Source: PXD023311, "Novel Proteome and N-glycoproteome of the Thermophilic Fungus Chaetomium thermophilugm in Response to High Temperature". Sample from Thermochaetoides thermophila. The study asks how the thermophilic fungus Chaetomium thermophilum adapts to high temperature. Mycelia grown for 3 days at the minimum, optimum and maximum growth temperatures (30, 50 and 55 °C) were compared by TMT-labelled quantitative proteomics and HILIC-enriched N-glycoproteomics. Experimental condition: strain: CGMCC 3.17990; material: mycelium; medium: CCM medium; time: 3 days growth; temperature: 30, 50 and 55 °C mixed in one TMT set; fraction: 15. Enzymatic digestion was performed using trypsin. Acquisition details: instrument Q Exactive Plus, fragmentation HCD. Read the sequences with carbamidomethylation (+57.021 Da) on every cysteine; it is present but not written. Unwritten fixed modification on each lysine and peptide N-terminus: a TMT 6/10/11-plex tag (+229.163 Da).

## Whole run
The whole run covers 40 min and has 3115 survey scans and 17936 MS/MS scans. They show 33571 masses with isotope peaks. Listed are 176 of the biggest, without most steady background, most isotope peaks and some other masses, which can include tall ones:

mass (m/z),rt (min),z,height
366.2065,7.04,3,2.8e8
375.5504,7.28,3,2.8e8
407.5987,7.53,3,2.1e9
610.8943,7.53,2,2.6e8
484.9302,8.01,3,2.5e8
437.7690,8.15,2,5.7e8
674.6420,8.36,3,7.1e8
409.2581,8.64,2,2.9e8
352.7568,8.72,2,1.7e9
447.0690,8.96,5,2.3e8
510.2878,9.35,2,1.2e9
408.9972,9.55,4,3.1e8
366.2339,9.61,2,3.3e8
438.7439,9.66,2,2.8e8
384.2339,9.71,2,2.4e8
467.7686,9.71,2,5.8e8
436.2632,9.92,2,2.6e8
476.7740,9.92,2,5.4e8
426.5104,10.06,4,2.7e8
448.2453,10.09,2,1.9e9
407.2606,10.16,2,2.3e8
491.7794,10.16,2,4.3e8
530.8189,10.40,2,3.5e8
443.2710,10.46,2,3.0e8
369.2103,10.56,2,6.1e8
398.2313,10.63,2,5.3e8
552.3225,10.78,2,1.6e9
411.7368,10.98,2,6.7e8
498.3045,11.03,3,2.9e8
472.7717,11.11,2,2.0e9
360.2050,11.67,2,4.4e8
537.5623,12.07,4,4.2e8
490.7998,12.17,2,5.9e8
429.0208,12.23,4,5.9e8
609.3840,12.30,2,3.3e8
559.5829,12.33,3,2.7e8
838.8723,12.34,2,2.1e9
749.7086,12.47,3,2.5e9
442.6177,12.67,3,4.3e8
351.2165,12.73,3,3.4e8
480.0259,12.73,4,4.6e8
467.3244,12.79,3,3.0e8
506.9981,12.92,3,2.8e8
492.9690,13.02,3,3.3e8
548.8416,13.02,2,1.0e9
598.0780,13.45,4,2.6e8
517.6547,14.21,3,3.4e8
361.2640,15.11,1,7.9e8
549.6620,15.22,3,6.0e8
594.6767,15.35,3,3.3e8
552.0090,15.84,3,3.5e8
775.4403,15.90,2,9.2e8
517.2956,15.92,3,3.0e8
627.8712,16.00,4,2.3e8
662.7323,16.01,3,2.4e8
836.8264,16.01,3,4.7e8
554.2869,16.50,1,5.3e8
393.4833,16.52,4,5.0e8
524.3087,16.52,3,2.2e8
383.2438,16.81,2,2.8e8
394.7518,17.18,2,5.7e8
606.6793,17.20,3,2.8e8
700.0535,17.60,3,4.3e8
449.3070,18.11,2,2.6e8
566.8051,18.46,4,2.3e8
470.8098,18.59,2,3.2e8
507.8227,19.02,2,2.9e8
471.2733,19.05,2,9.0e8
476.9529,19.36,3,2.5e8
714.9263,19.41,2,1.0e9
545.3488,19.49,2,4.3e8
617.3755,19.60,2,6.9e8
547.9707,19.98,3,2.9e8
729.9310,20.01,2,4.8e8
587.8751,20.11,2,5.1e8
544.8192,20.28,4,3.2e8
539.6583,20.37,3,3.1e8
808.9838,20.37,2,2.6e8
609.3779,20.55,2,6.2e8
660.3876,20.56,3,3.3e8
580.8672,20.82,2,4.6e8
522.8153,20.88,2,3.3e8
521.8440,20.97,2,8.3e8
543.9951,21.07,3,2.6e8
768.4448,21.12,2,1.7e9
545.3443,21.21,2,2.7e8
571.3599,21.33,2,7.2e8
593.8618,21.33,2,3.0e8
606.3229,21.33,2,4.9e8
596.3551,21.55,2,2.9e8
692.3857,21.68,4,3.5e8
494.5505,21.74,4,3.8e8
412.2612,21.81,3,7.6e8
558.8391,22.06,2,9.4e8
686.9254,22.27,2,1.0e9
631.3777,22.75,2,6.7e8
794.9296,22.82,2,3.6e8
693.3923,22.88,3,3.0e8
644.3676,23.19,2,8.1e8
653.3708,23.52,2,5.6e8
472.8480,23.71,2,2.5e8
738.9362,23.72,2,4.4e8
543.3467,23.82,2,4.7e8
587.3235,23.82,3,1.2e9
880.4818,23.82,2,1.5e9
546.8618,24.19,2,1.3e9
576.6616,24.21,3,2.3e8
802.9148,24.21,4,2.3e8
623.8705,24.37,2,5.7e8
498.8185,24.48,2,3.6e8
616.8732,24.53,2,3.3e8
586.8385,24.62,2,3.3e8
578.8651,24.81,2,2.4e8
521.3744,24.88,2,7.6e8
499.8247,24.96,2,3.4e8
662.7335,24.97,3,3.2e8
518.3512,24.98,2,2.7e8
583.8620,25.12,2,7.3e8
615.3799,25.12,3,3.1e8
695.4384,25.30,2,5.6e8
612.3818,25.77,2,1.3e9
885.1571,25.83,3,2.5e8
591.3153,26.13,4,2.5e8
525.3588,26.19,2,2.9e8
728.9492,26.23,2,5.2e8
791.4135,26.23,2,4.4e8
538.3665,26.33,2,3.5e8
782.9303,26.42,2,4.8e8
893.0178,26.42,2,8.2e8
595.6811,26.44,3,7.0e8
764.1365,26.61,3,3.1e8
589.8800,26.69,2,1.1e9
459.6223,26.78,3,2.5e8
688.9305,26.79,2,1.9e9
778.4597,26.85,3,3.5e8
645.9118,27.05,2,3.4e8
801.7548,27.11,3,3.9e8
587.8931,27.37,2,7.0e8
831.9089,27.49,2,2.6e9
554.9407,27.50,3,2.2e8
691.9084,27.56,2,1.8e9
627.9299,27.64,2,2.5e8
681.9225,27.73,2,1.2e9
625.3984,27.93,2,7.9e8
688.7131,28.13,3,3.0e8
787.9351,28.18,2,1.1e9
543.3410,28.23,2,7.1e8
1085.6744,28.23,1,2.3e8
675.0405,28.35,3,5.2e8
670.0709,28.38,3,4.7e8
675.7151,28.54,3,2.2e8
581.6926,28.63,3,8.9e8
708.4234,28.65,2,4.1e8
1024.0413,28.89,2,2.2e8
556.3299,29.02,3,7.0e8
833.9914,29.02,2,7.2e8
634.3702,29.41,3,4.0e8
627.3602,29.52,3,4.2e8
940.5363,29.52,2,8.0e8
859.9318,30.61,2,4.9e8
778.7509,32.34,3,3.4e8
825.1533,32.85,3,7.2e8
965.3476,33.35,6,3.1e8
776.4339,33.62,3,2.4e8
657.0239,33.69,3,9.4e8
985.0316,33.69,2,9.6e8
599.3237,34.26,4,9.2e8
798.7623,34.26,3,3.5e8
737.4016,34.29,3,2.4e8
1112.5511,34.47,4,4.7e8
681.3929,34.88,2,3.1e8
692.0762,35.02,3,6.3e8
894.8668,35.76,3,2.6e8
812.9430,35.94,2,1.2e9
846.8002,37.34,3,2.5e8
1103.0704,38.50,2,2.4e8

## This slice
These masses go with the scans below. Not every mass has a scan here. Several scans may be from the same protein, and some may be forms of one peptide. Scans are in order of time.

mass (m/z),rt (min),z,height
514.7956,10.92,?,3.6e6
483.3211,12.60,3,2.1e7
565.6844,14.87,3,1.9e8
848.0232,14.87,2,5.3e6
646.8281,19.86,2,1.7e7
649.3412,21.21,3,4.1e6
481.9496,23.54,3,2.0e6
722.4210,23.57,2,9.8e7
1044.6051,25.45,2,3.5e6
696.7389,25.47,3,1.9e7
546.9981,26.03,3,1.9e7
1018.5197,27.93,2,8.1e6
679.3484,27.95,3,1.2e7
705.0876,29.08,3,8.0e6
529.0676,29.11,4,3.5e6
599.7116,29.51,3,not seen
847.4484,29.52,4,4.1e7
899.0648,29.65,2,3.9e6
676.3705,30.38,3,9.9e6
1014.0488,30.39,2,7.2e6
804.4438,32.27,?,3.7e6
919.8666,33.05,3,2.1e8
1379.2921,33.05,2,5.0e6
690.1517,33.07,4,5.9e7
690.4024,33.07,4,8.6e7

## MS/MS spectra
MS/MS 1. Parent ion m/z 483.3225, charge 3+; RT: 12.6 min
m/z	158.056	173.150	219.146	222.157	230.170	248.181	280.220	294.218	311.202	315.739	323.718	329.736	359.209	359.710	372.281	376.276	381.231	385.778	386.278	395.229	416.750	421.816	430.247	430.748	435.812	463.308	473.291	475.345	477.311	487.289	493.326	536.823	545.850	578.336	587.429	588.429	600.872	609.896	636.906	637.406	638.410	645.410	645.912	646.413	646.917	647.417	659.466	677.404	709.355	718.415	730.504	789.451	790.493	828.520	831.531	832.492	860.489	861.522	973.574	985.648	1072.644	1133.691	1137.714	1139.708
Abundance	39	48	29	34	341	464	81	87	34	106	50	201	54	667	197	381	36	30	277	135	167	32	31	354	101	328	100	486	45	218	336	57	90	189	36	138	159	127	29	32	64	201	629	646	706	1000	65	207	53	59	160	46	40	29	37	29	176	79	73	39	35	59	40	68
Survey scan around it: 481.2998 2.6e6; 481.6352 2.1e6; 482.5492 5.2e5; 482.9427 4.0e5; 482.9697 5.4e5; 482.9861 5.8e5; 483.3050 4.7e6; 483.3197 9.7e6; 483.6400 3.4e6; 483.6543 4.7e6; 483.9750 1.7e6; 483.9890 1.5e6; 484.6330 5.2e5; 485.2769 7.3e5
Top hit: KAIVDSK - 90%
Source protein: Putative fatty acid binding protein (CTHT_0038410, G0S8K5, Chaetomium thermophilum)
What each peak is: 230.170 [tag ion]; 294.218 [b1++]; 329.736 [b2++]; 376.276 [y1+]; 386.278 [b3++]; 435.812 [b4++]; 463.308 [y2+]; 493.326 [b5++]; 578.336 [y3+]; 587.429 [b1+]; 677.404 [y4+]; 790.493 [y5+]; 861.522 [y6+]; 985.648 [b5+]

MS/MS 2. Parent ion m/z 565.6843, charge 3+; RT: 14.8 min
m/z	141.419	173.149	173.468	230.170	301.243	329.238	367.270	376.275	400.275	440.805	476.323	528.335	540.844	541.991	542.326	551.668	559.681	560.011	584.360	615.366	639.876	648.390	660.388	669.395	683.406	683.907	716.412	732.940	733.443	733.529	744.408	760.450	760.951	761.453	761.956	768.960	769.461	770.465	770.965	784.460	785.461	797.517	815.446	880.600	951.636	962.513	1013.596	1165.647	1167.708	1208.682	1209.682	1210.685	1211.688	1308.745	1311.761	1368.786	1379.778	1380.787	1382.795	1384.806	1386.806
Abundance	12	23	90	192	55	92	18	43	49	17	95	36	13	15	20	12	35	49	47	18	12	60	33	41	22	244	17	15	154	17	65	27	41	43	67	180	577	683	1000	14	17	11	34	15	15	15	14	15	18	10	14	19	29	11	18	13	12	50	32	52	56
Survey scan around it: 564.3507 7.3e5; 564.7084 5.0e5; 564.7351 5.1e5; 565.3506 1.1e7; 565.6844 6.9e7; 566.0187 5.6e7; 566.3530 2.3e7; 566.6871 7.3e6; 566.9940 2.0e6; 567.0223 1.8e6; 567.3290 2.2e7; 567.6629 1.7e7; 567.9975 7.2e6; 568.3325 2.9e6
Top hit: VAQSEAFKK - 99%
Source protein: Putative fatty acid binding protein (CTHT_0038410, G0S8K5, Chaetomium thermophilum)
What each peak is: 230.170 [tag ion]; 301.243 [a1+]; 329.238 [b1+]; 367.270 [y2++]; 376.275 [y1+]; 400.275 [b2+]; 440.805 [y3++]; 476.323 [y4++]; 528.335 [b3+]; 540.844 [y5++]; 559.681 [precursor-H2O+++]; 560.011 [precursor-NH3+++]; 584.360 [y6++]; 615.366 [b4+]; 639.876 [y7-NH3++]; 648.390 [y7++]; 660.388 [b8++]; 683.907 [y8++]; 716.412 [a5+]; 733.529 [y2+]; 744.408 [b5+]; 815.446 [b6+]; 880.600 [y3+]; 951.636 [y4+]; 962.513 [b7+]; 1167.708 [y6+]

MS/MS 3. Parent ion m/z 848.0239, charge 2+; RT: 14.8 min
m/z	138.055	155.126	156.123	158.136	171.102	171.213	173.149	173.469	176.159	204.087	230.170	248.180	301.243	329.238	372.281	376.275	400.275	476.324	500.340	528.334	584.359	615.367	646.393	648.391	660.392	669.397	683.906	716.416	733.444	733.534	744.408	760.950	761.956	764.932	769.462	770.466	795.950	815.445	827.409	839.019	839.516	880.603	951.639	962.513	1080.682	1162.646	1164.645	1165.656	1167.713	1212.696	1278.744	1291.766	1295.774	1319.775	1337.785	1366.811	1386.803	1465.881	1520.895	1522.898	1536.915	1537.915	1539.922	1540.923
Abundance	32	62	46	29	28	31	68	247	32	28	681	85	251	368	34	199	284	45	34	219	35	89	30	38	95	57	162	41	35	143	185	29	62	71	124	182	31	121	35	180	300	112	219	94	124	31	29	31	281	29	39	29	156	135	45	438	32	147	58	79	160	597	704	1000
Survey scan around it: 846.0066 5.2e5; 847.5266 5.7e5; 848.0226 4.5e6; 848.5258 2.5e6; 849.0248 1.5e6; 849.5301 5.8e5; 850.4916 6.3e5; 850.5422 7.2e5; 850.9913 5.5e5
Same neutral mass as scan 2, in a different charge state and at about the same time. The peaks in common include that scan's y2+, y3+, y4+, y4++, y6+, y6++, y7++ and y8++.
Top hit: VAQSEAFKK - 99%
Source protein: Putative fatty acid binding protein (CTHT_0038410, G0S8K5, Chaetomium thermophilum)
What each peak is: 230.170 [tag ion]; 301.243 [a1+]; 329.238 [b1+]; 372.281 [a2+]; 376.275 [y1+]; 400.275 [b2+]; 476.324 [y4++]; 500.340 [a3+]; 528.334 [b3+]; 584.359 [y6++]; 615.367 [b4+]; 648.391 [y7++]; 660.392 [b8++]; 683.906 [y8++]; 716.416 [a5+]; 733.534 [y2+]; 744.408 [b5+]; 815.445 [b6+]; 839.019 [precursor-H2O++]; 839.516 [precursor-NH3++]; 880.603 [y3+]; 951.639 [y4+]; 962.513 [b7+]; 1080.682 [y5+]; 1167.713 [y6+]; 1278.744 [y7-NH3+]; 1295.774 [y7+]; 1319.775 [b8+]; 1366.811 [y8+]

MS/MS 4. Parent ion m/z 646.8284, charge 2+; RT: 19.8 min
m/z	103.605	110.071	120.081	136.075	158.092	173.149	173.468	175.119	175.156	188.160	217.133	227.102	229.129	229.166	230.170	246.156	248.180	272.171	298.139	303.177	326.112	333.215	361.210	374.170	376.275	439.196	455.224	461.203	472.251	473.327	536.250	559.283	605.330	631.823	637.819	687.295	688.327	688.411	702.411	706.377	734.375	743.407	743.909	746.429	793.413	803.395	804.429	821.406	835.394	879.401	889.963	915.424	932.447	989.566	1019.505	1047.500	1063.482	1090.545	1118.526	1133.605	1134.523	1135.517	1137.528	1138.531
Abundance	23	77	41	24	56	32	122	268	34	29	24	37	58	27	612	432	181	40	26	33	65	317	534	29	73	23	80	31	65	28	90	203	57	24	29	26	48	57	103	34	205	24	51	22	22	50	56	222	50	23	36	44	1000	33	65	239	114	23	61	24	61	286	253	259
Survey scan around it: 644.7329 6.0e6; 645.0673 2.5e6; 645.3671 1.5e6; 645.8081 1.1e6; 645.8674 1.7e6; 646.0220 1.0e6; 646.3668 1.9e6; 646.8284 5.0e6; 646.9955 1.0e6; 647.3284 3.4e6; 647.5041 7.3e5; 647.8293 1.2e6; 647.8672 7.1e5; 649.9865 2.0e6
Top hit: MPFESPEAR - 99%
Source protein: Ribonucleoside-diphosphate reductase (CTHT_0007080, G0RYL1, Chaetomium thermophilum)
What each peak is: 120.081 [immonium F]; 158.092 [y1-NH3+]; 175.119 [y1+]; 227.102 [int. PE]; 229.129 [y2-NH3+]; 230.170 [tag ion]; 246.156 [y2+]; 298.139 [int. PEA]; 333.215 [a1+]; 361.210 [b1+]; 374.170 [int. PFE]; 455.224 [y4-NH3+]; 461.203 [int. PFES]; 472.251 [y4+]; 559.283 [y5+]; 605.330 [b3+]; 637.819 [precursor-H2O++]; 687.295 [int. PFESPE]; 688.327 [y6+]; 706.377 [a4+]; 734.375 [b4+]; 793.413 [a5+]; 803.395 [b5-H2O+]; 821.406 [b5+]; 835.394 [y7+]; 915.424 [y8-NH3+]; 932.447 [y8+]; 1019.505 [a7+]; 1047.500 [b7+]

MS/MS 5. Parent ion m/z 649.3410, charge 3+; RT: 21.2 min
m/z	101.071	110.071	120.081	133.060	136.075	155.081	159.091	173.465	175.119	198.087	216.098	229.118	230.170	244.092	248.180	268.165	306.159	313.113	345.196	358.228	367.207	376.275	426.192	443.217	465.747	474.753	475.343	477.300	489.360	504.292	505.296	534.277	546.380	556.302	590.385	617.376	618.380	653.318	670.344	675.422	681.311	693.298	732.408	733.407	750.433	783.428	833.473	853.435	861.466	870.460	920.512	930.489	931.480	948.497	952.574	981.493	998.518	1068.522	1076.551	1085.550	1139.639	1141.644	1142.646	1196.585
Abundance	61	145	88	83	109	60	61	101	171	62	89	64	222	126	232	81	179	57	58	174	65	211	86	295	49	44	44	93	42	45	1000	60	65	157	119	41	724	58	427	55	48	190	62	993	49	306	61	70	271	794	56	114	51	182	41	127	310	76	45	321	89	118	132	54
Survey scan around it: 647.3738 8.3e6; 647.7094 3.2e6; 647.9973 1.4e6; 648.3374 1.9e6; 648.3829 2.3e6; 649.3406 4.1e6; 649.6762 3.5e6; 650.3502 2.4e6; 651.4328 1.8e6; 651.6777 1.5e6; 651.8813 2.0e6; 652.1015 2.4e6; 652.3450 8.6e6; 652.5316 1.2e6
Top hit: GAFIDQSQSLNIHMR - 99%
Source protein: Ribonucleoside-diphosphate reductase (CTHT_0007080, G0RYL1, Chaetomium thermophilum)
What each peak is: 101.071 [immonium Q]; 110.071 [immonium H]; 120.081 [immonium F]; 175.119 [y1+]; 198.087 [int. QS-H2O]; 216.098 [int. QS]; 229.118 [int. ID]; 230.170 [tag ion]; 244.092 [int. DQ]; 306.159 [y2+]; 358.228 [b2+]; 426.192 [y3-NH3+]; 443.217 [y3+]; 477.300 [a3+]; 505.296 [b3+]; 534.277 [y9-H2O++]; 556.302 [y4+]; 590.385 [a4+]; 618.380 [b4+]; 653.318 [y5-NH3+]; 670.344 [y5+]; 733.407 [b5+]; 783.428 [y6+]; 833.473 [a6+]; 853.435 [y7-NH3+]; 861.466 [b6+]; 870.460 [y7+]; 930.489 [b7-H2O+]; 948.497 [b7+]; 981.493 [y8-NH3+]; 998.518 [y8+]; 1068.522 [y9-NH3+]; 1076.551 [b8+]; 1085.550 [y9+]; 1196.585 [y10-NH3+]

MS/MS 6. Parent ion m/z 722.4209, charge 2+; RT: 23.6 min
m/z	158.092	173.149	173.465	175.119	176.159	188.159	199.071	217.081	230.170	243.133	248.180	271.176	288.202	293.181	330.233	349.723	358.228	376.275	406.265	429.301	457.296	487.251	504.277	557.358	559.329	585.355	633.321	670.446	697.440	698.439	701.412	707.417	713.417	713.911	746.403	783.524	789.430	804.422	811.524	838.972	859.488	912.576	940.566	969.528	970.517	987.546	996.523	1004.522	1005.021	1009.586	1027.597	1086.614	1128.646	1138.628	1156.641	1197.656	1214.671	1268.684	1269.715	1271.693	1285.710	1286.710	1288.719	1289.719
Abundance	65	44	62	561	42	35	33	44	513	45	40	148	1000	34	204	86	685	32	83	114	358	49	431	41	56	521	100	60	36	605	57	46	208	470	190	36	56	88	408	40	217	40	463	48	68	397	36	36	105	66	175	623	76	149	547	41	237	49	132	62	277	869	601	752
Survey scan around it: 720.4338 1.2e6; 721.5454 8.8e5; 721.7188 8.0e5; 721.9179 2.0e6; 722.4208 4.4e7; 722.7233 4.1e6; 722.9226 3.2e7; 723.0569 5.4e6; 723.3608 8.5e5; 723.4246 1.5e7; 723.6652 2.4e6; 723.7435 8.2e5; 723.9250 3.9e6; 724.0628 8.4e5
Top hit: QVQLLESEIR - 99%
Source protein: Serine/threonine-protein phosphatase (CTHT_0069360, G0SHA9, Chaetomium thermophilum)
What each peak is: 158.092 [y1-NH3+]; 175.119 [y1+]; 199.071 [int. ES-H2O]; 217.081 [int. ES]; 230.170 [tag ion]; 243.133 [int. LE]; 271.176 [y2-NH3+]; 288.202 [y2+]; 330.233 [a1+]; 358.228 [b1+]; 429.301 [a2+]; 457.296 [b2+]; 487.251 [y4-NH3+]; 504.277 [y4+]; 557.358 [a3+]; 585.355 [b3+]; 633.321 [y5+]; 670.446 [a4+]; 698.439 [b4+]; 713.417 [precursor-H2O++]; 713.911 [precursor-NH3++]; 746.403 [y6+]; 783.524 [a5+]; 811.524 [b5+]; 859.488 [y7+]; 912.576 [a6+]; 940.566 [b6+]; 969.528 [y8-H2O+]; 970.517 [y8-NH3+]; 987.546 [y8+]; 1009.586 [b7-H2O+]; 1027.597 [b7+]; 1086.614 [y9+]; 1128.646 [a8+]; 1138.628 [b8-H2O+]; 1156.641 [b8+]; 1269.715 [b9+]

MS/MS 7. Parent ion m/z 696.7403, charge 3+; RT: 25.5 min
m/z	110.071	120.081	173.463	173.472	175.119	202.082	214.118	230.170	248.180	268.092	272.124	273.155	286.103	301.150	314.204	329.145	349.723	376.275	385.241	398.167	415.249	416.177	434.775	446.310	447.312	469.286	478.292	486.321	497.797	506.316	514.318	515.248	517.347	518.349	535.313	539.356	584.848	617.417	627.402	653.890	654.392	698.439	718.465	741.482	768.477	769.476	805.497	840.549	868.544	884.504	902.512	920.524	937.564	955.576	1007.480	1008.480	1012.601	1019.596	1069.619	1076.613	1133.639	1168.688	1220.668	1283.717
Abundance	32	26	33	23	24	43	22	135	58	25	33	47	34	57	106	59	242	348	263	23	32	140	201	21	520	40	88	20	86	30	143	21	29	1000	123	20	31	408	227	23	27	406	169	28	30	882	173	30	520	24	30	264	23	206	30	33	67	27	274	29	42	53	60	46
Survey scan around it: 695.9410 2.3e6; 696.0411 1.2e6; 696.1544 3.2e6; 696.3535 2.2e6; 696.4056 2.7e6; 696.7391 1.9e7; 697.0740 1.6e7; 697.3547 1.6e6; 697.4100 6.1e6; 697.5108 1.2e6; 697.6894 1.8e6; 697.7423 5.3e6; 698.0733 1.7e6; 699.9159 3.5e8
Top hit: GQVLAAVSGGVDSTVAAK - 99%
Source protein: GMP synthase [glutamine-hydrolyzing] (CTHT_0036600, G0S7K1, Chaetomium thermophilum)
What each peak is: 202.082 [int. SGG]; 214.118 [int. GGV]; 230.170 [tag ion]; 272.124 [int. GVD]; 301.150 [int. VSGG]; 329.145 [int. GGVD]; 376.275 [y1+]; 415.249 [b2+]; 447.312 [y2+]; 486.321 [a3+]; 514.318 [b3+]; 518.349 [y3+]; 617.417 [y4+]; 627.402 [b4+]; 698.439 [b5+]; 718.465 [y5+]; 741.482 [a6+]; 769.476 [b6+]; 805.497 [y6+]; 840.549 [a7+]; 868.544 [b7+]; 902.512 [y7-H2O+]; 920.524 [y7+]; 937.564 [b8-H2O+]; 955.576 [b8+]; 1012.601 [b9+]; 1019.596 [y8+]; 1069.619 [b10+]; 1076.613 [y9+]; 1133.639 [y10+]; 1168.688 [b11+]; 1220.668 [y11+]; 1283.717 [b12+]

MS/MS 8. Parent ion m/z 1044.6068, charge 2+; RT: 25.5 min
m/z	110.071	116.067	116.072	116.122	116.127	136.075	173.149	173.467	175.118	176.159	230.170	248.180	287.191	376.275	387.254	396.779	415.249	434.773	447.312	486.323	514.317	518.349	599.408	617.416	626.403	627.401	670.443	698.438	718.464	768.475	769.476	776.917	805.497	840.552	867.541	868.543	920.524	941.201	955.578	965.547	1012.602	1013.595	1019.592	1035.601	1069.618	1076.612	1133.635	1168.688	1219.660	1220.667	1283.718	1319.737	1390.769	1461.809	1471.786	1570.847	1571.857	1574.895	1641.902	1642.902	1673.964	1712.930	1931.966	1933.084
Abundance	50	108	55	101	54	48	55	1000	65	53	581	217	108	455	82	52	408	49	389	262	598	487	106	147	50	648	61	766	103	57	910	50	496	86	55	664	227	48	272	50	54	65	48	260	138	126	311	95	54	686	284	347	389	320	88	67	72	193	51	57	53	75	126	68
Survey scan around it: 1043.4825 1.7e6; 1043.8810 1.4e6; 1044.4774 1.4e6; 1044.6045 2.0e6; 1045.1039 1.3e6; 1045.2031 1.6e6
The same neutral mass as scan 7, in a different charge state and at about the same time. Recurring here: that scan's y4+, y5+, y6+, y7+, y8+, y9+, y10+ and y11+.
Top hit: GQVLAAVSGGVDSTVAAK - 99%
Source protein: GMP synthase [glutamine-hydrolyzing] (CTHT_0036600, G0S7K1, Chaetomium thermophilum)
What each peak is: 230.170 [tag ion]; 287.191 [b1+]; 376.275 [y1+]; 387.254 [a2+]; 415.249 [b2+]; 447.312 [y2+]; 486.323 [a3+]; 514.317 [b3+]; 518.349 [y3+]; 599.408 [y4-H2O+]; 617.416 [y4+]; 627.401 [b4+]; 670.443 [a5+]; 698.438 [b5+]; 718.464 [y5+]; 769.476 [b6+]; 805.497 [y6+]; 840.552 [a7+]; 868.543 [b7+]; 920.524 [y7+]; 955.578 [b8+]; 1012.602 [b9+]; 1019.592 [y8+]; 1035.601 [precursor-H2O++]; 1069.618 [b10+]; 1076.612 [y9+]; 1133.635 [y10+]; 1168.688 [b11+]; 1220.667 [y11+]; 1283.718 [b12+]; 1319.737 [y12+]; 1390.769 [y13+]; 1461.809 [y14+]; 1471.786 [b14+]; 1570.847 [b15+]; 1571.857 [b15+ 13C]; 1574.895 [y15+]; 1641.902 [b16+]; 1642.902 [b16+ 13C]; 1673.964 [y16+]; 1712.930 [b17+]

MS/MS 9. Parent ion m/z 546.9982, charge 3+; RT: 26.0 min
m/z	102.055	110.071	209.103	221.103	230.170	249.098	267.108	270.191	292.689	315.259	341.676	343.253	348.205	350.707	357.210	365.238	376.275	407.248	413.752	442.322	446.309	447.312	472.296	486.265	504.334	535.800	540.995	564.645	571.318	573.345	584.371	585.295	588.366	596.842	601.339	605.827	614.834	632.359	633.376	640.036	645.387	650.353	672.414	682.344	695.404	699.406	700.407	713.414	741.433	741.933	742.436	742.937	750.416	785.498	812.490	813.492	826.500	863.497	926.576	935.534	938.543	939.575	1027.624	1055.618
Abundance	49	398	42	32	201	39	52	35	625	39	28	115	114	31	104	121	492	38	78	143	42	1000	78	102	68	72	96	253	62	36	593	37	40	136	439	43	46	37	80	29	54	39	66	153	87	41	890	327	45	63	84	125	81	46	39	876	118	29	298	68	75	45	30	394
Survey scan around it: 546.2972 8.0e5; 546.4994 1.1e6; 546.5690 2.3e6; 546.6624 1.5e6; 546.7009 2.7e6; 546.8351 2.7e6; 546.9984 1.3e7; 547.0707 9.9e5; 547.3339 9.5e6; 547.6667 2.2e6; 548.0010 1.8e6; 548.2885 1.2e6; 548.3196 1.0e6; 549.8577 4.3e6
Top hit: LEEVLLEHAK - 99%
Source protein: Putative farnesyl pyrophosphate protein (CTHT_0028580, G0S7R8, Chaetomium thermophilum)
What each peak is: 102.055 [immonium E]; 110.071 [immonium H]; 209.103 [int. HA]; 230.170 [tag ion]; 249.098 [int. EH-H2O]; 267.108 [int. EH]; 292.689 [y3++]; 315.259 [a1+]; 343.253 [b1+]; 348.205 [y4-H2O++]; 357.210 [y4++]; 376.275 [y1+]; 413.752 [y5++]; 447.312 [y2+]; 472.296 [b2+]; 540.995 [precursor-H2O+++]; 573.345 [a3+]; 584.371 [y3+]; 596.842 [b8++]; 601.339 [b3+]; 632.359 [b9++]; 672.414 [a4+]; 695.404 [y4-H2O+]; 700.407 [b4+]; 713.414 [y4+]; 785.498 [a5+]; 813.492 [b5+]; 826.500 [y5+]; 926.576 [b6+]; 939.575 [y6+]; 1027.624 [a7+]; 1055.618 [b7+]

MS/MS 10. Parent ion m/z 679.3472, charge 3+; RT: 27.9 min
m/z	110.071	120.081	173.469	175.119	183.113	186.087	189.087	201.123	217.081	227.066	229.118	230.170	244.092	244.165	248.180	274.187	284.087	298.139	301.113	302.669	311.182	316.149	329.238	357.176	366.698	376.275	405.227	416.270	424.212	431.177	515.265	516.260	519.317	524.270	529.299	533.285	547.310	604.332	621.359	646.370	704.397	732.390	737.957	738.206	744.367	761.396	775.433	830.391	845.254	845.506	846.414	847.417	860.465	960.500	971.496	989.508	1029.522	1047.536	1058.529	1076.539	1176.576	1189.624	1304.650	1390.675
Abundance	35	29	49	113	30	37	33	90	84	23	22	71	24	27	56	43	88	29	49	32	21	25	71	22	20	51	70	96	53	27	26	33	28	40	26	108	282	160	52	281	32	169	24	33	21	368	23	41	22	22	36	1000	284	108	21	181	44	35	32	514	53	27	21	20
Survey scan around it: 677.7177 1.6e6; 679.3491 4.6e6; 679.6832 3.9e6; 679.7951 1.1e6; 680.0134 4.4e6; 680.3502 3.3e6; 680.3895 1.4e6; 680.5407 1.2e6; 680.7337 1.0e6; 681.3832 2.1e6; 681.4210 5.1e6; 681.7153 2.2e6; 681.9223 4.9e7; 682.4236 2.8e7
Top hit: VSMGQDISEVDLQMVR - 99%
Source protein: Nucleolar protein 56 (CTHT_0018510, G0S2U4, Chaetomium thermophilum)
What each peak is: 175.119 [y1+]; 183.113 [int. IS-H2O]; 186.087 [int. GQ]; 189.087 [int. SE-CO]; 201.123 [int. IS]; 217.081 [int. SE]; 229.118 [int. DI]; 230.170 [tag ion]; 244.092 [int. QD]; 274.187 [y2+]; 298.139 [int. DIS-H2O]; 301.113 [int. GQD]; 316.149 [int. DIS]; 329.238 [b1+]; 357.176 [int. QDI]; 405.227 [y3+]; 416.270 [b2+]; 431.177 [int. SEVD]; 516.260 [y4-NH3+]; 519.317 [a3+]; 529.299 [b3-H2O+]; 533.285 [y4+]; 547.310 [b3+]; 604.332 [b4+]; 646.370 [y5+]; 704.397 [a5+]; 732.390 [b5+]; 744.367 [y6-NH3+]; 761.396 [y6+]; 830.391 [b6-NH3+]; 847.417 [b6+]; 860.465 [y7+]; 960.500 [b7+]; 971.496 [y8-H2O+]; 989.508 [y8+]; 1029.522 [b8-H2O+]; 1047.536 [b8+]; 1058.529 [y9-H2O+]; 1076.539 [y9+]; 1176.576 [b9+]; 1189.624 [y10+]; 1304.650 [y11+]; 1390.675 [b11+]

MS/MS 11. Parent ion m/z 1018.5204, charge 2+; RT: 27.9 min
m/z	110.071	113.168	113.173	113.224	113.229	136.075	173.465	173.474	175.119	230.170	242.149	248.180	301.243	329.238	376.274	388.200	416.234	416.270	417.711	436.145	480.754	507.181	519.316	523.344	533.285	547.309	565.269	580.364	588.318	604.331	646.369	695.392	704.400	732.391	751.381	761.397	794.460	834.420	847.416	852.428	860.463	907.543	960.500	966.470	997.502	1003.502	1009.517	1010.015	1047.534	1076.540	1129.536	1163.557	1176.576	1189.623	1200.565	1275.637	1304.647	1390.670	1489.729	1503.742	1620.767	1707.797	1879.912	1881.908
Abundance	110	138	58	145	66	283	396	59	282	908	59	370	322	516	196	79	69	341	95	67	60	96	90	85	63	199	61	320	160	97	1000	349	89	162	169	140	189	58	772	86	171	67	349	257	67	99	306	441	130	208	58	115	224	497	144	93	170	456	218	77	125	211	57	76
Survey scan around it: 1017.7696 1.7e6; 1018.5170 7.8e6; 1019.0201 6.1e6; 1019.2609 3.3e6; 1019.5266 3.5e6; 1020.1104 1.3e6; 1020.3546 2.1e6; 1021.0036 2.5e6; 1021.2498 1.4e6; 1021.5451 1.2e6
Same neutral mass as scan 10, in a different charge state and at about the same time. Recurring here: scan 10's y1+, y4+, y5+, y6+, y7+, y9+, y10+ and y11+.
Top hit: VSMGQDISEVDLQMVR - 99%
Source protein: Nucleolar protein 56 (CTHT_0018510, G0S2U4, Chaetomium thermophilum)
What each peak is: 175.119 [y1+]; 230.170 [tag ion]; 242.149 [int. LQ]; 301.243 [a1+]; 329.238 [b1+]; 388.200 [y3-NH3+]; 416.270 [b2+]; 519.316 [a3+]; 533.285 [y4+]; 547.309 [b3+]; 604.331 [b4+]; 646.369 [y5+]; 732.391 [b5+]; 761.397 [y6+]; 847.416 [b6+]; 860.463 [y7+]; 960.500 [b7+]; 1009.517 [precursor-H2O++]; 1010.015 [precursor-NH3++]; 1047.534 [b8+]; 1076.540 [y9+]; 1176.576 [b9+]; 1189.623 [y10+]; 1275.637 [b10+]; 1304.647 [y11+]; 1390.670 [b11+]; 1489.729 [y13+]; 1503.742 [b12+]; 1620.767 [y14+]; 1707.797 [y15+]

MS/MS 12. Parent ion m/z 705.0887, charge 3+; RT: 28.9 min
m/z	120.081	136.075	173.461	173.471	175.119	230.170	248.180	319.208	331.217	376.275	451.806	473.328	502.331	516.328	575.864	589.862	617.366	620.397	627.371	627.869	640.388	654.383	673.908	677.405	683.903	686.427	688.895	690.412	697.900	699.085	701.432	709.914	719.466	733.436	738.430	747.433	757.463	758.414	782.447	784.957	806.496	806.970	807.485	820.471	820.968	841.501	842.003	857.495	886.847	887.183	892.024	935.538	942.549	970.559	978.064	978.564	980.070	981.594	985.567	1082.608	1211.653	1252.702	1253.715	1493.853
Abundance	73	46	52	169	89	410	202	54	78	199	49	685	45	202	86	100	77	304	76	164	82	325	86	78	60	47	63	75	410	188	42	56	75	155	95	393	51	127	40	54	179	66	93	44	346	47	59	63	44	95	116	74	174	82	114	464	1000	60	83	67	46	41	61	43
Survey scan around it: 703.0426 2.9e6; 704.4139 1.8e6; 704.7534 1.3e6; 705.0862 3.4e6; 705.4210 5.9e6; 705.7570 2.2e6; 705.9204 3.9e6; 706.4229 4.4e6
Top hit: TTLKEFESVFPK - 99%
Source protein: Putative farnesyl pyrophosphate protein (CTHT_0028580, G0S7R8, Chaetomium thermophilum)
What each peak is: 120.081 [immonium F]; 230.170 [tag ion]; 331.217 [b1+]; 376.275 [y1+]; 451.806 [b4++]; 473.328 [y2+]; 516.328 [b5++]; 589.862 [b6++]; 620.397 [y3+]; 654.383 [b7++]; 688.895 [b8-H2O++]; 697.900 [b8++]; 699.085 [precursor-H2O+++]; 719.466 [y4+]; 738.430 [b9-H2O++]; 747.433 [b9++]; 784.957 [y9++]; 806.496 [y5+]; 820.968 [b10++]; 841.501 [y10++]; 842.003 [y10++ 13C]; 892.024 [y11++]; 935.538 [y6+]; 1082.608 [y7+]; 1211.653 [y8+]; 1493.853 [b9+]

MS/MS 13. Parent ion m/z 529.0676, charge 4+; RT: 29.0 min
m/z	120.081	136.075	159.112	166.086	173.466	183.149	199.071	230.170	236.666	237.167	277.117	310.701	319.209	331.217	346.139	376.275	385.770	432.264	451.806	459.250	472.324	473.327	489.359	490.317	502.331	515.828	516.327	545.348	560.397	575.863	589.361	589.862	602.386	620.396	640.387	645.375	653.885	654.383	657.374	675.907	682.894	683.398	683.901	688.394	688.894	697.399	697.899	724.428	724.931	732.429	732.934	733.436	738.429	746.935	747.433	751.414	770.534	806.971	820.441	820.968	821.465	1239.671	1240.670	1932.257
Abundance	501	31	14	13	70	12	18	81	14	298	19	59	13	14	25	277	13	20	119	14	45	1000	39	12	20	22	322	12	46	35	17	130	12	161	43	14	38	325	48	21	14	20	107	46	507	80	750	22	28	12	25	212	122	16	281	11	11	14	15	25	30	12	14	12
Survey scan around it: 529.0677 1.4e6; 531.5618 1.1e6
The same neutral mass as scan 12, at another charge and at about the same time. Recurring here: scan 12's b6++, b7++, b8++, b9++, b10++, y1+, y2+ and y3+.
Top hit: TTLKEFESVFPK - 99%
Source protein: Putative farnesyl pyrophosphate protein (CTHT_0028580, G0S7R8, Chaetomium thermophilum)
What each peak is: 120.081 [immonium F]; 230.170 [tag ion]; 237.167 [y2++]; 277.117 [int. EF]; 310.701 [y3++]; 331.217 [b1+]; 376.275 [y1+]; 432.264 [b2+]; 451.806 [b4++]; 473.327 [y2+]; 516.327 [b5++]; 545.348 [b3+]; 589.862 [b6++]; 602.386 [y3-H2O+]; 620.396 [y3+]; 645.375 [b7-H2O++]; 654.383 [b7++]; 688.894 [b8-H2O++]; 697.899 [b8++]; 738.429 [b9-H2O++]; 747.433 [b9++]; 820.968 [b10++]; 821.465 [b10++ 13C]

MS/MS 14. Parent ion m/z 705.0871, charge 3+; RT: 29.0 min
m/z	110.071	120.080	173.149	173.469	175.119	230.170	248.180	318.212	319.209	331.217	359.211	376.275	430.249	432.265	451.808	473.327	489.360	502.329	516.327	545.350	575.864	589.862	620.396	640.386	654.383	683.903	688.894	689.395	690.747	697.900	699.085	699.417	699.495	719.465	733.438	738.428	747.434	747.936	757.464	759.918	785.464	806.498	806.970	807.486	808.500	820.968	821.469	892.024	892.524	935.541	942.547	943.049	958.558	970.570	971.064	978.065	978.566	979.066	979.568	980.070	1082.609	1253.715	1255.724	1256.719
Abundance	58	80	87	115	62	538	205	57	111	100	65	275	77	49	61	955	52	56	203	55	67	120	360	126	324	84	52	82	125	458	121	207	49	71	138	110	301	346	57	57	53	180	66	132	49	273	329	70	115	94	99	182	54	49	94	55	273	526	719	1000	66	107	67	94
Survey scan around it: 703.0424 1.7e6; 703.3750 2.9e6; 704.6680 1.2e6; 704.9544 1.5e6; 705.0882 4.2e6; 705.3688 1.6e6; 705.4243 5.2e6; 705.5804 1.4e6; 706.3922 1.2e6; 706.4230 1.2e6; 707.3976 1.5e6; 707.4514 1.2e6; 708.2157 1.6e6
The same neutral mass as scan 13, at another charge and at about the same time. Recurring here: scan 13's b6++, b7++, b8++, b9++, b10++, y1+, y2+ and y3+.
Top hit: TTLKEFESVFPK - 99%
Source protein: Putative farnesyl pyrophosphate protein (CTHT_0028580, G0S7R8, Chaetomium thermophilum)
What each peak is: 120.080 [immonium F]; 230.170 [tag ion]; 331.217 [b1+]; 376.275 [y1+]; 432.265 [b2+]; 451.808 [b4++]; 473.327 [y2+]; 516.327 [b5++]; 545.350 [b3+]; 589.862 [b6++]; 620.396 [y3+]; 654.383 [b7++]; 688.894 [b8-H2O++]; 689.395 [b8-H2O++ 13C]; 697.900 [b8++]; 699.085 [precursor-H2O+++]; 699.417 [precursor-NH3+++]; 719.465 [y4+]; 738.428 [b9-H2O++]; 747.434 [b9++]; 747.936 [b9++ 13C]; 806.498 [y5+]; 820.968 [b10++]; 821.469 [b10++ 13C]; 892.024 [y11++]; 892.524 [y11++ 13C]; 935.541 [y6+]; 1082.609 [y7+]

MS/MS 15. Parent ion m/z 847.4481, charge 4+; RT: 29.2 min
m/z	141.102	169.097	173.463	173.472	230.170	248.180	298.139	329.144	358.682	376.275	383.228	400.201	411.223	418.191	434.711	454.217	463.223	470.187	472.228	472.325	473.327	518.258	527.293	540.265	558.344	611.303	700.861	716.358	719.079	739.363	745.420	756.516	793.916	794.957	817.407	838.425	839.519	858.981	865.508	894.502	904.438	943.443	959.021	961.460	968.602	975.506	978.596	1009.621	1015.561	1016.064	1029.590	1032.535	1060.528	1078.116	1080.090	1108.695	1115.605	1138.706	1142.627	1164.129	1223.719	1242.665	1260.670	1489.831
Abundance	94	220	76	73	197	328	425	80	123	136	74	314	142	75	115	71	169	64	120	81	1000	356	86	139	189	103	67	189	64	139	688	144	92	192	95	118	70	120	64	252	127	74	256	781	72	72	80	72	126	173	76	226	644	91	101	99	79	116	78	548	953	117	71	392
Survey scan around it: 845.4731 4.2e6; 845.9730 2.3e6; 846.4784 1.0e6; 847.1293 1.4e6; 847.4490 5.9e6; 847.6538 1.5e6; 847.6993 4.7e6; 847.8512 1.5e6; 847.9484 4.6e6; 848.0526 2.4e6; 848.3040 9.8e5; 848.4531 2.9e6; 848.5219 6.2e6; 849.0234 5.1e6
Top hit: unidentified

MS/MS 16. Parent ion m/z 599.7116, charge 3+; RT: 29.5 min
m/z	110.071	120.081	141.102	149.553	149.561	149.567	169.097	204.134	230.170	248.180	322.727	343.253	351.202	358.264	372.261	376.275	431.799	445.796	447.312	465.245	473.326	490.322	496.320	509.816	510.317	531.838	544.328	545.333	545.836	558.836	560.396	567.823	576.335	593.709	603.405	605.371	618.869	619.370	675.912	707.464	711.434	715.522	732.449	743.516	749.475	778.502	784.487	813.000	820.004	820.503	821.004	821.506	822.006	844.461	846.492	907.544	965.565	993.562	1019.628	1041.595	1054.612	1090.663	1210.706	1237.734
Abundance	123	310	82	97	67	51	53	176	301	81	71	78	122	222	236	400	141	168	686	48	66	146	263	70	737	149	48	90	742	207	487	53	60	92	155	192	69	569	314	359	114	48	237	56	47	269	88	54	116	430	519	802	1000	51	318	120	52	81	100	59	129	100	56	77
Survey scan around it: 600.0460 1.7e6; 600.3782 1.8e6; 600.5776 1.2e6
Top hit: KGVFEAFLAK - 99%
Source protein: Putative farnesyl pyrophosphate protein (CTHT_0028580, G0S7R8, Chaetomium thermophilum)
What each peak is: 120.081 [immonium F]; 230.170 [tag ion]; 322.727 [b2++]; 358.264 [y1-H2O+]; 372.261 [b3++]; 376.275 [y1+]; 445.796 [b4++]; 447.312 [y2+]; 510.317 [b5++]; 545.836 [b6++]; 560.396 [y3+]; 593.709 [precursor-H2O+++]; 619.370 [b7++]; 675.912 [b8++]; 707.464 [y4+]; 711.434 [b9++]; 715.522 [a3+]; 743.516 [b3+]; 778.502 [y5+]; 907.544 [y6+]; 1019.628 [b5+]; 1054.612 [y7+]; 1090.663 [b6+]; 1210.706 [y9+]; 1237.734 [b7+]

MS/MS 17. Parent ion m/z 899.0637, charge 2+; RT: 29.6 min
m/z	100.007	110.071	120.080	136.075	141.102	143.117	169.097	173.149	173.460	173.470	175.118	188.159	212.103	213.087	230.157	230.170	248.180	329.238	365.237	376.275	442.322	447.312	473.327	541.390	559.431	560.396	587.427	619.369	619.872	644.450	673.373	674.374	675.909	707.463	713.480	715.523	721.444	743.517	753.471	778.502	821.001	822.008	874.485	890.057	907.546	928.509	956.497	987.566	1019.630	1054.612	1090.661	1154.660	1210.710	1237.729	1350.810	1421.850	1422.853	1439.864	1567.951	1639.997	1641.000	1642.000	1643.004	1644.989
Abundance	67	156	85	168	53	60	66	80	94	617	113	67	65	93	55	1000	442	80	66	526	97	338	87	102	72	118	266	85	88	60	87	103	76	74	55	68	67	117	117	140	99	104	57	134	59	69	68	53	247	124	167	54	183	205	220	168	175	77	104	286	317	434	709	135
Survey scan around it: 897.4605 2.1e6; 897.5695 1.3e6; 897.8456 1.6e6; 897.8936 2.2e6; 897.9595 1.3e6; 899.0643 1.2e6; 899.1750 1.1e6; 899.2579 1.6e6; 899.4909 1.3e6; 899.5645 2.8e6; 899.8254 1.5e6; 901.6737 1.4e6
The same neutral mass as scan 16, at another charge and at about the same time. Shared peaks include that scan's y1+, y2+, y3+, y4+, y5+, y6+, y7+ and y9+.
Top hit: KGVFEAFLAK - 99%
Source protein: Putative farnesyl pyrophosphate protein (CTHT_0028580, G0S7R8, Chaetomium thermophilum)
What each peak is: 120.080 [immonium F]; 230.170 [tag ion]; 376.275 [y1+]; 447.312 [y2+]; 559.431 [a1+]; 560.396 [y3+]; 587.427 [b1+]; 619.369 [b7++]; 619.872 [b7++ 13C]; 644.450 [b2+]; 675.909 [b8++]; 707.463 [y4+]; 715.523 [a3+]; 743.517 [b3+]; 778.502 [y5+]; 890.057 [precursor-H2O++]; 907.546 [y6+]; 1019.630 [b5+]; 1054.612 [y7+]; 1090.661 [b6+]; 1210.710 [y9+]; 1237.729 [b7+]; 1350.810 [b8+]; 1421.850 [b9+]; 1422.853 [b9+ 13C]

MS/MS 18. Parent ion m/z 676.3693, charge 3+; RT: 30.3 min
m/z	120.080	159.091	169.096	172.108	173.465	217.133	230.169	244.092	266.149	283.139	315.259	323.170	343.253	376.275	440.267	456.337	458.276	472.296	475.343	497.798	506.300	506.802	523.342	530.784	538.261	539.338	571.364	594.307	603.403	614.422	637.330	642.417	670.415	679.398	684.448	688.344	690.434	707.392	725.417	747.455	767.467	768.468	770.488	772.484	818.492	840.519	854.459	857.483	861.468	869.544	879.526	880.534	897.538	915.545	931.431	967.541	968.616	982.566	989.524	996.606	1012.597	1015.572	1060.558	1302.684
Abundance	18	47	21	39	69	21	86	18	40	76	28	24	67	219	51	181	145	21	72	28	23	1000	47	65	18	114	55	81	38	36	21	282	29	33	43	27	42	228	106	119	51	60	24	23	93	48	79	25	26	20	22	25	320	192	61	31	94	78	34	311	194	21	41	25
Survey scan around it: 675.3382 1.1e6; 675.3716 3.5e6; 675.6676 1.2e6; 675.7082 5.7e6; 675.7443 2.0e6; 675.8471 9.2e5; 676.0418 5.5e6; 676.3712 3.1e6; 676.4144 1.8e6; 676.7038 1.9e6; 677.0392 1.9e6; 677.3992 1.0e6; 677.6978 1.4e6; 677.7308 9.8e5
Top hit: SYNLPGQALEWYK - 99%
Source protein: Putative farnesyl pyrophosphate protein (CTHT_0028580, G0S7R8, Chaetomium thermophilum)
What each peak is: 159.091 [immonium W]; 230.169 [tag ion]; 376.275 [y1+]; 539.338 [y2+]; 594.307 [b3+]; 679.398 [a4+]; 707.392 [b4+]; 725.417 [y3+]; 854.459 [y4+]; 861.468 [b6+]; 967.541 [y5+]; 989.524 [b7+]; 1060.558 [b8+]; 1302.684 [b10+]

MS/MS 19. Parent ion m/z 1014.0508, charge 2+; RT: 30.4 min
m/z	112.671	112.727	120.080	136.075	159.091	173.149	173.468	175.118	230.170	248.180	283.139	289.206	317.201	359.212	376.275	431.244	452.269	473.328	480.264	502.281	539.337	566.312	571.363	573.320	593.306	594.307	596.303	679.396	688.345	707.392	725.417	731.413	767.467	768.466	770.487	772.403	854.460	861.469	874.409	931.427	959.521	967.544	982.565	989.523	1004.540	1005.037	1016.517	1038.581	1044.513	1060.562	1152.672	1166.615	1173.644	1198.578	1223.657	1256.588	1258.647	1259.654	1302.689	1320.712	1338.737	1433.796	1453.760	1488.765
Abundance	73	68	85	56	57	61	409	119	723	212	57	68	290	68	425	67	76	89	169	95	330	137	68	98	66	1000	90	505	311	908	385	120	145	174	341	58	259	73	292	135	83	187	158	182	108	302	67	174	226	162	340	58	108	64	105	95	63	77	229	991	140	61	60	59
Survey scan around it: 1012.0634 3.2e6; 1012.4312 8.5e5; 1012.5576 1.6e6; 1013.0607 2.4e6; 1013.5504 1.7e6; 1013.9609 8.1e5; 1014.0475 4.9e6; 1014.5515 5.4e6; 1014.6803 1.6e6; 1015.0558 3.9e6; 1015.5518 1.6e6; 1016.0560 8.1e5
Same neutral mass as scan 18, at another charge and at about the same time. Recurring here: that scan's b7+, b8+, b10+, y1+, y2+, y3+, y4+ and y5+.
Top hit: SYNLPGQALEWYK - 99%
Source protein: Putative farnesyl pyrophosphate protein (CTHT_0028580, G0S7R8, Chaetomium thermophilum)
What each peak is: 136.075 [immonium Y]; 159.091 [immonium W]; 230.170 [tag ion]; 283.139 [int. PGQ]; 289.206 [a1+]; 317.201 [b1+]; 376.275 [y1+]; 452.269 [a2+]; 480.264 [b2+]; 539.337 [y2+]; 566.312 [a3+]; 594.307 [b3+]; 596.303 [int. PGQALE]; 679.396 [a4+]; 707.392 [b4+]; 725.417 [y3+]; 854.460 [y4+]; 861.469 [b6+]; 967.544 [y5+]; 989.523 [b7+]; 1005.037 [precursor-H2O++]; 1038.581 [y6+]; 1060.562 [b8+]; 1173.644 [b9+]; 1223.657 [y8+]; 1302.689 [b10+]; 1320.712 [y9+]; 1433.796 [y10+]; 1488.765 [b11+]

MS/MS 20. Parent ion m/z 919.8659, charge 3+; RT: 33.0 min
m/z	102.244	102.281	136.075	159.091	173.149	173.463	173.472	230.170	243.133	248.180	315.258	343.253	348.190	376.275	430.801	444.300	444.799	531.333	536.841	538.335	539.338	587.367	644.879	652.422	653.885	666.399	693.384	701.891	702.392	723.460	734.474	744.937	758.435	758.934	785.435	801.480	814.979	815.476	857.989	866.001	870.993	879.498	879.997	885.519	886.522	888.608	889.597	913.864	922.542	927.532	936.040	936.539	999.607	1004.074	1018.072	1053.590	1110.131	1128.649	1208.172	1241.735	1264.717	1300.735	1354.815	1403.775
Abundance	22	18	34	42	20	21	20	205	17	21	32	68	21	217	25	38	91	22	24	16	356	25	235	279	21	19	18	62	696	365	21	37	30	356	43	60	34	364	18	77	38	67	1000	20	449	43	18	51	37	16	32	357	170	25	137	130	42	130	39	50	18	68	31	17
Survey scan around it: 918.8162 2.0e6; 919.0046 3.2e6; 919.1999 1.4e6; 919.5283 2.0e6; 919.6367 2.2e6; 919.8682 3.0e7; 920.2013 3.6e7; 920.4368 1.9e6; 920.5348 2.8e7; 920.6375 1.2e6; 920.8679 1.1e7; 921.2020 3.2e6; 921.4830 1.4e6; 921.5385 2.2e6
Top hit: LTSKPSTDDLLEIYALYK - 99%
Source protein: Putative fatty acid binding protein (CTHT_0038410, G0S8K5, Chaetomium thermophilum)
What each peak is: 136.075 [immonium Y]; 230.170 [tag ion]; 243.133 [int. LE]; 315.258 [a1+]; 343.253 [b1+]; 348.190 [int. IYA]; 376.275 [y1+]; 444.300 [b2+]; 444.799 [b4++]; 531.333 [b3+]; 536.841 [b6++]; 539.338 [y2+]; 587.367 [b7++]; 644.879 [b8++]; 652.422 [y3+]; 693.384 [b9-H2O++]; 702.392 [b9++]; 723.460 [y4+]; 758.934 [b10++]; 815.476 [b11++]; 870.993 [b12-H2O++]; 879.997 [b12++]; 886.522 [y5+]; 913.864 [precursor-H2O+++]; 927.532 [b13-H2O++]; 936.539 [b13++]; 999.607 [y6+]; 1018.072 [b14++]; 1053.590 [b15++]; 1110.131 [b16++]; 1128.649 [y7+]; 1208.172 [y17++]; 1241.735 [y8+]; 1354.815 [y9+]; 1403.775 [b9+]

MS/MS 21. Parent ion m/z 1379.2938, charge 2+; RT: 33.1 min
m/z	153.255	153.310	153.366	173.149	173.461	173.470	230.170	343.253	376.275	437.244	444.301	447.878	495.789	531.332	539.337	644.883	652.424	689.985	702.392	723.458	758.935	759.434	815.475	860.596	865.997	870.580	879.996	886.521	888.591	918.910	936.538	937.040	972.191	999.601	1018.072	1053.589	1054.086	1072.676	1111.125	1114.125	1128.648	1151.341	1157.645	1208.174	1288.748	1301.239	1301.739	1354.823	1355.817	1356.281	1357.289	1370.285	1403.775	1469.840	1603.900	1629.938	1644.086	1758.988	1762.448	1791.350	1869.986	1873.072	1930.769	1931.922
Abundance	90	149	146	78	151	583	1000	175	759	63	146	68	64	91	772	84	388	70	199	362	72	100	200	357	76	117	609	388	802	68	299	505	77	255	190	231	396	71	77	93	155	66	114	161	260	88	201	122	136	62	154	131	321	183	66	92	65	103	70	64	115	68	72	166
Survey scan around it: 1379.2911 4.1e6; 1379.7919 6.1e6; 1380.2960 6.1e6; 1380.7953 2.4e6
Same neutral mass as scan 20, in a different charge state and at about the same time. Recurring here: that scan's y2+, y3+, y4+, y5+, y6+, y7+, y9+ and y17++.
Top hit: LTSKPSTDDLLEIYALYK - 99%
Source protein: Putative fatty acid binding protein (CTHT_0038410, G0S8K5, Chaetomium thermophilum)
What each peak is: 230.170 [tag ion]; 343.253 [b1+]; 376.275 [y1+]; 444.301 [b2+]; 531.332 [b3+]; 539.337 [y2+]; 652.424 [y3+]; 702.392 [b9++]; 723.458 [y4+]; 758.935 [b10++]; 759.434 [b10++ 13C]; 815.475 [b11++]; 860.596 [a4+]; 870.580 [b4-H2O+]; 879.996 [b12++]; 886.521 [y5+]; 888.591 [b4+]; 936.538 [b13++]; 937.040 [b13++ 13C]; 999.601 [y6+]; 1018.072 [b14++]; 1053.589 [b15++]; 1054.086 [b15++ 13C]; 1072.676 [b6+]; 1114.125 [y15++]; 1128.648 [y7+]; 1157.645 [y16++]; 1208.174 [y17++]; 1288.748 [b8+]; 1354.823 [y9+]; 1355.817 [y9+ 13C]; 1370.285 [precursor-H2O++]; 1403.775 [b9+]; 1469.840 [y10+]; 1629.938 [b11+]; 1758.988 [b12+]; 1869.986 [y14+]

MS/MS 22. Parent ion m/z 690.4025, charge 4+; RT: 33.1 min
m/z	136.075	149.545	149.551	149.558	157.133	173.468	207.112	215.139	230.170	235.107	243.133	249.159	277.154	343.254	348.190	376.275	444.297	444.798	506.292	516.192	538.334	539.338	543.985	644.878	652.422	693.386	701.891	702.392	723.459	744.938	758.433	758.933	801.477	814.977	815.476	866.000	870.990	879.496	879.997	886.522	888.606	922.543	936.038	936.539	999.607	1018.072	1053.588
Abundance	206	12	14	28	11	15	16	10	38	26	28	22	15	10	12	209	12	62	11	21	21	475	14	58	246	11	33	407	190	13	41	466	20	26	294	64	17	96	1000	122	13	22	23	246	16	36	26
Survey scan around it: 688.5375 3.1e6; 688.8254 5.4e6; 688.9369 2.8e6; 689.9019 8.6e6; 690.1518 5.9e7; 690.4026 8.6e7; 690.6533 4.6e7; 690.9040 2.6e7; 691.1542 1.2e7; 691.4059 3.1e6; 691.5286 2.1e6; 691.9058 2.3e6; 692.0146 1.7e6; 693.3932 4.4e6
Top hit: LTSKPSTDDLLEIYALYK selected as M+1 - 99%
Source protein: Putative fatty acid binding protein (CTHT_0038410, G0S8K5, Chaetomium thermophilum)
What each peak is: 136.075 [immonium Y]; 207.112 [int. YA-CO]; 215.139 [int. LE-CO]; 230.170 [tag ion]; 235.107 [int. YA]; 243.133 [int. LE]; 249.159 [int. IY-CO]; 277.154 [int. IY]; 343.254 [b1+]; 348.190 [int. IYA]; 376.275 [y1+]; 444.297 [b2+]; 444.798 [b4++]; 516.192 [int. PSTDD]; 539.338 [y2+]; 644.878 [b8++]; 652.422 [y3+]; 693.386 [b9-H2O++]; 702.392 [b9++]; 723.459 [y4+]; 758.933 [b10++]; 815.476 [b11++]; 870.990 [b12-H2O++]; 879.997 [b12++]; 886.522 [y5+]; 936.539 [b13++]; 999.607 [y6+]; 1018.072 [b14++]; 1053.588 [b15++]

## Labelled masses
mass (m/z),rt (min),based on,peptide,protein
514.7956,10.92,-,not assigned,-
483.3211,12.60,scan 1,KAIVDSK,Putative fatty acid binding protein (G0S8K5)
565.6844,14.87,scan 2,VAQSEAFKK,Putative fatty acid binding protein (G0S8K5)
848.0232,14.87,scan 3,VAQSEAFKK,Putative fatty acid binding protein (G0S8K5)
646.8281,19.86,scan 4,MPFESPEAR,Ribonucleoside-diphosphate reductase (G0RYL1)
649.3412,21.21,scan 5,GAFIDQSQSLNIHMR,Ribonucleoside-diphosphate reductase (G0RYL1)
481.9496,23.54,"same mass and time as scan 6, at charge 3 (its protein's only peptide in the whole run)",QVQLLESEIR,Serine/threonine-protein phosphatase (G0SHA9) (rests on one peptide)
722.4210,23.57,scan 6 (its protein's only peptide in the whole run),QVQLLESEIR,Serine/threonine-protein phosphatase (G0SHA9) (rests on one peptide)
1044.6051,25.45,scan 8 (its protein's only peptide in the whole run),GQVLAAVSGGVDSTVAAK,GMP synthase [glutamine-hydrolyzing] (G0S7K1) (rests on one peptide)
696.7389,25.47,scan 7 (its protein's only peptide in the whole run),GQVLAAVSGGVDSTVAAK,GMP synthase [glutamine-hydrolyzing] (G0S7K1) (rests on one peptide)
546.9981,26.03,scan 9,LEEVLLEHAK,Putative farnesyl pyrophosphate protein (G0S7R8)
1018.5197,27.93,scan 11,VSMGQDISEVDLQMVR,Nucleolar protein 56 (G0S2U4)
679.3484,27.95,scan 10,VSMGQDISEVDLQMVR,Nucleolar protein 56 (G0S2U4)
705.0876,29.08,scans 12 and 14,TTLKEFESVFPK,Putative farnesyl pyrophosphate protein (G0S7R8)
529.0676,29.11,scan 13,TTLKEFESVFPK,Putative farnesyl pyrophosphate protein (G0S7R8)
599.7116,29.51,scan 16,KGVFEAFLAK,Putative farnesyl pyrophosphate protein (G0S7R8)
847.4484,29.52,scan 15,not assigned,-
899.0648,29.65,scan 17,KGVFEAFLAK,Putative farnesyl pyrophosphate protein (G0S7R8)
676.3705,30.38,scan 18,SYNLPGQALEWYK,Putative farnesyl pyrophosphate protein (G0S7R8)
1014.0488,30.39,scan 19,SYNLPGQALEWYK,Putative farnesyl pyrophosphate protein (G0S7R8)
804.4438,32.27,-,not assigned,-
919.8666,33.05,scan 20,LTSKPSTDDLLEIYALYK,Putative fatty acid binding protein (G0S8K5)
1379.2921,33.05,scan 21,LTSKPSTDDLLEIYALYK,Putative fatty acid binding protein (G0S8K5)
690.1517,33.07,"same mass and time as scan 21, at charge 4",LTSKPSTDDLLEIYALYK,Putative fatty acid binding protein (G0S8K5)
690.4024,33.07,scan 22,LTSKPSTDDLLEIYALYK selected as M+1,Putative fatty acid binding protein (G0S8K5)

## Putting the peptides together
- Scans 1, 2, 3, 20, 21 and 22: 3 peptides of Putative fatty acid binding protein (CTHT_0038410, G0S8K5, Chaetomium thermophilum). These scans cover residues 2-16 and 18-35 of its 104 residues.
- Scans 4 and 5: 2 peptides of Ribonucleoside-diphosphate reductase (CTHT_0007080, G0RYL1, Chaetomium thermophilum). These scans cover residues 518-526 and 700-714 of its 910 residues.
- Scans 9, 12, 13, 14, 16, 17, 18 and 19: 4 peptides of Putative farnesyl pyrophosphate protein (CTHT_0028580, G0S7R8, Chaetomium thermophilum). These scans cover residues 5-39 and 332-341 of its 347 residues.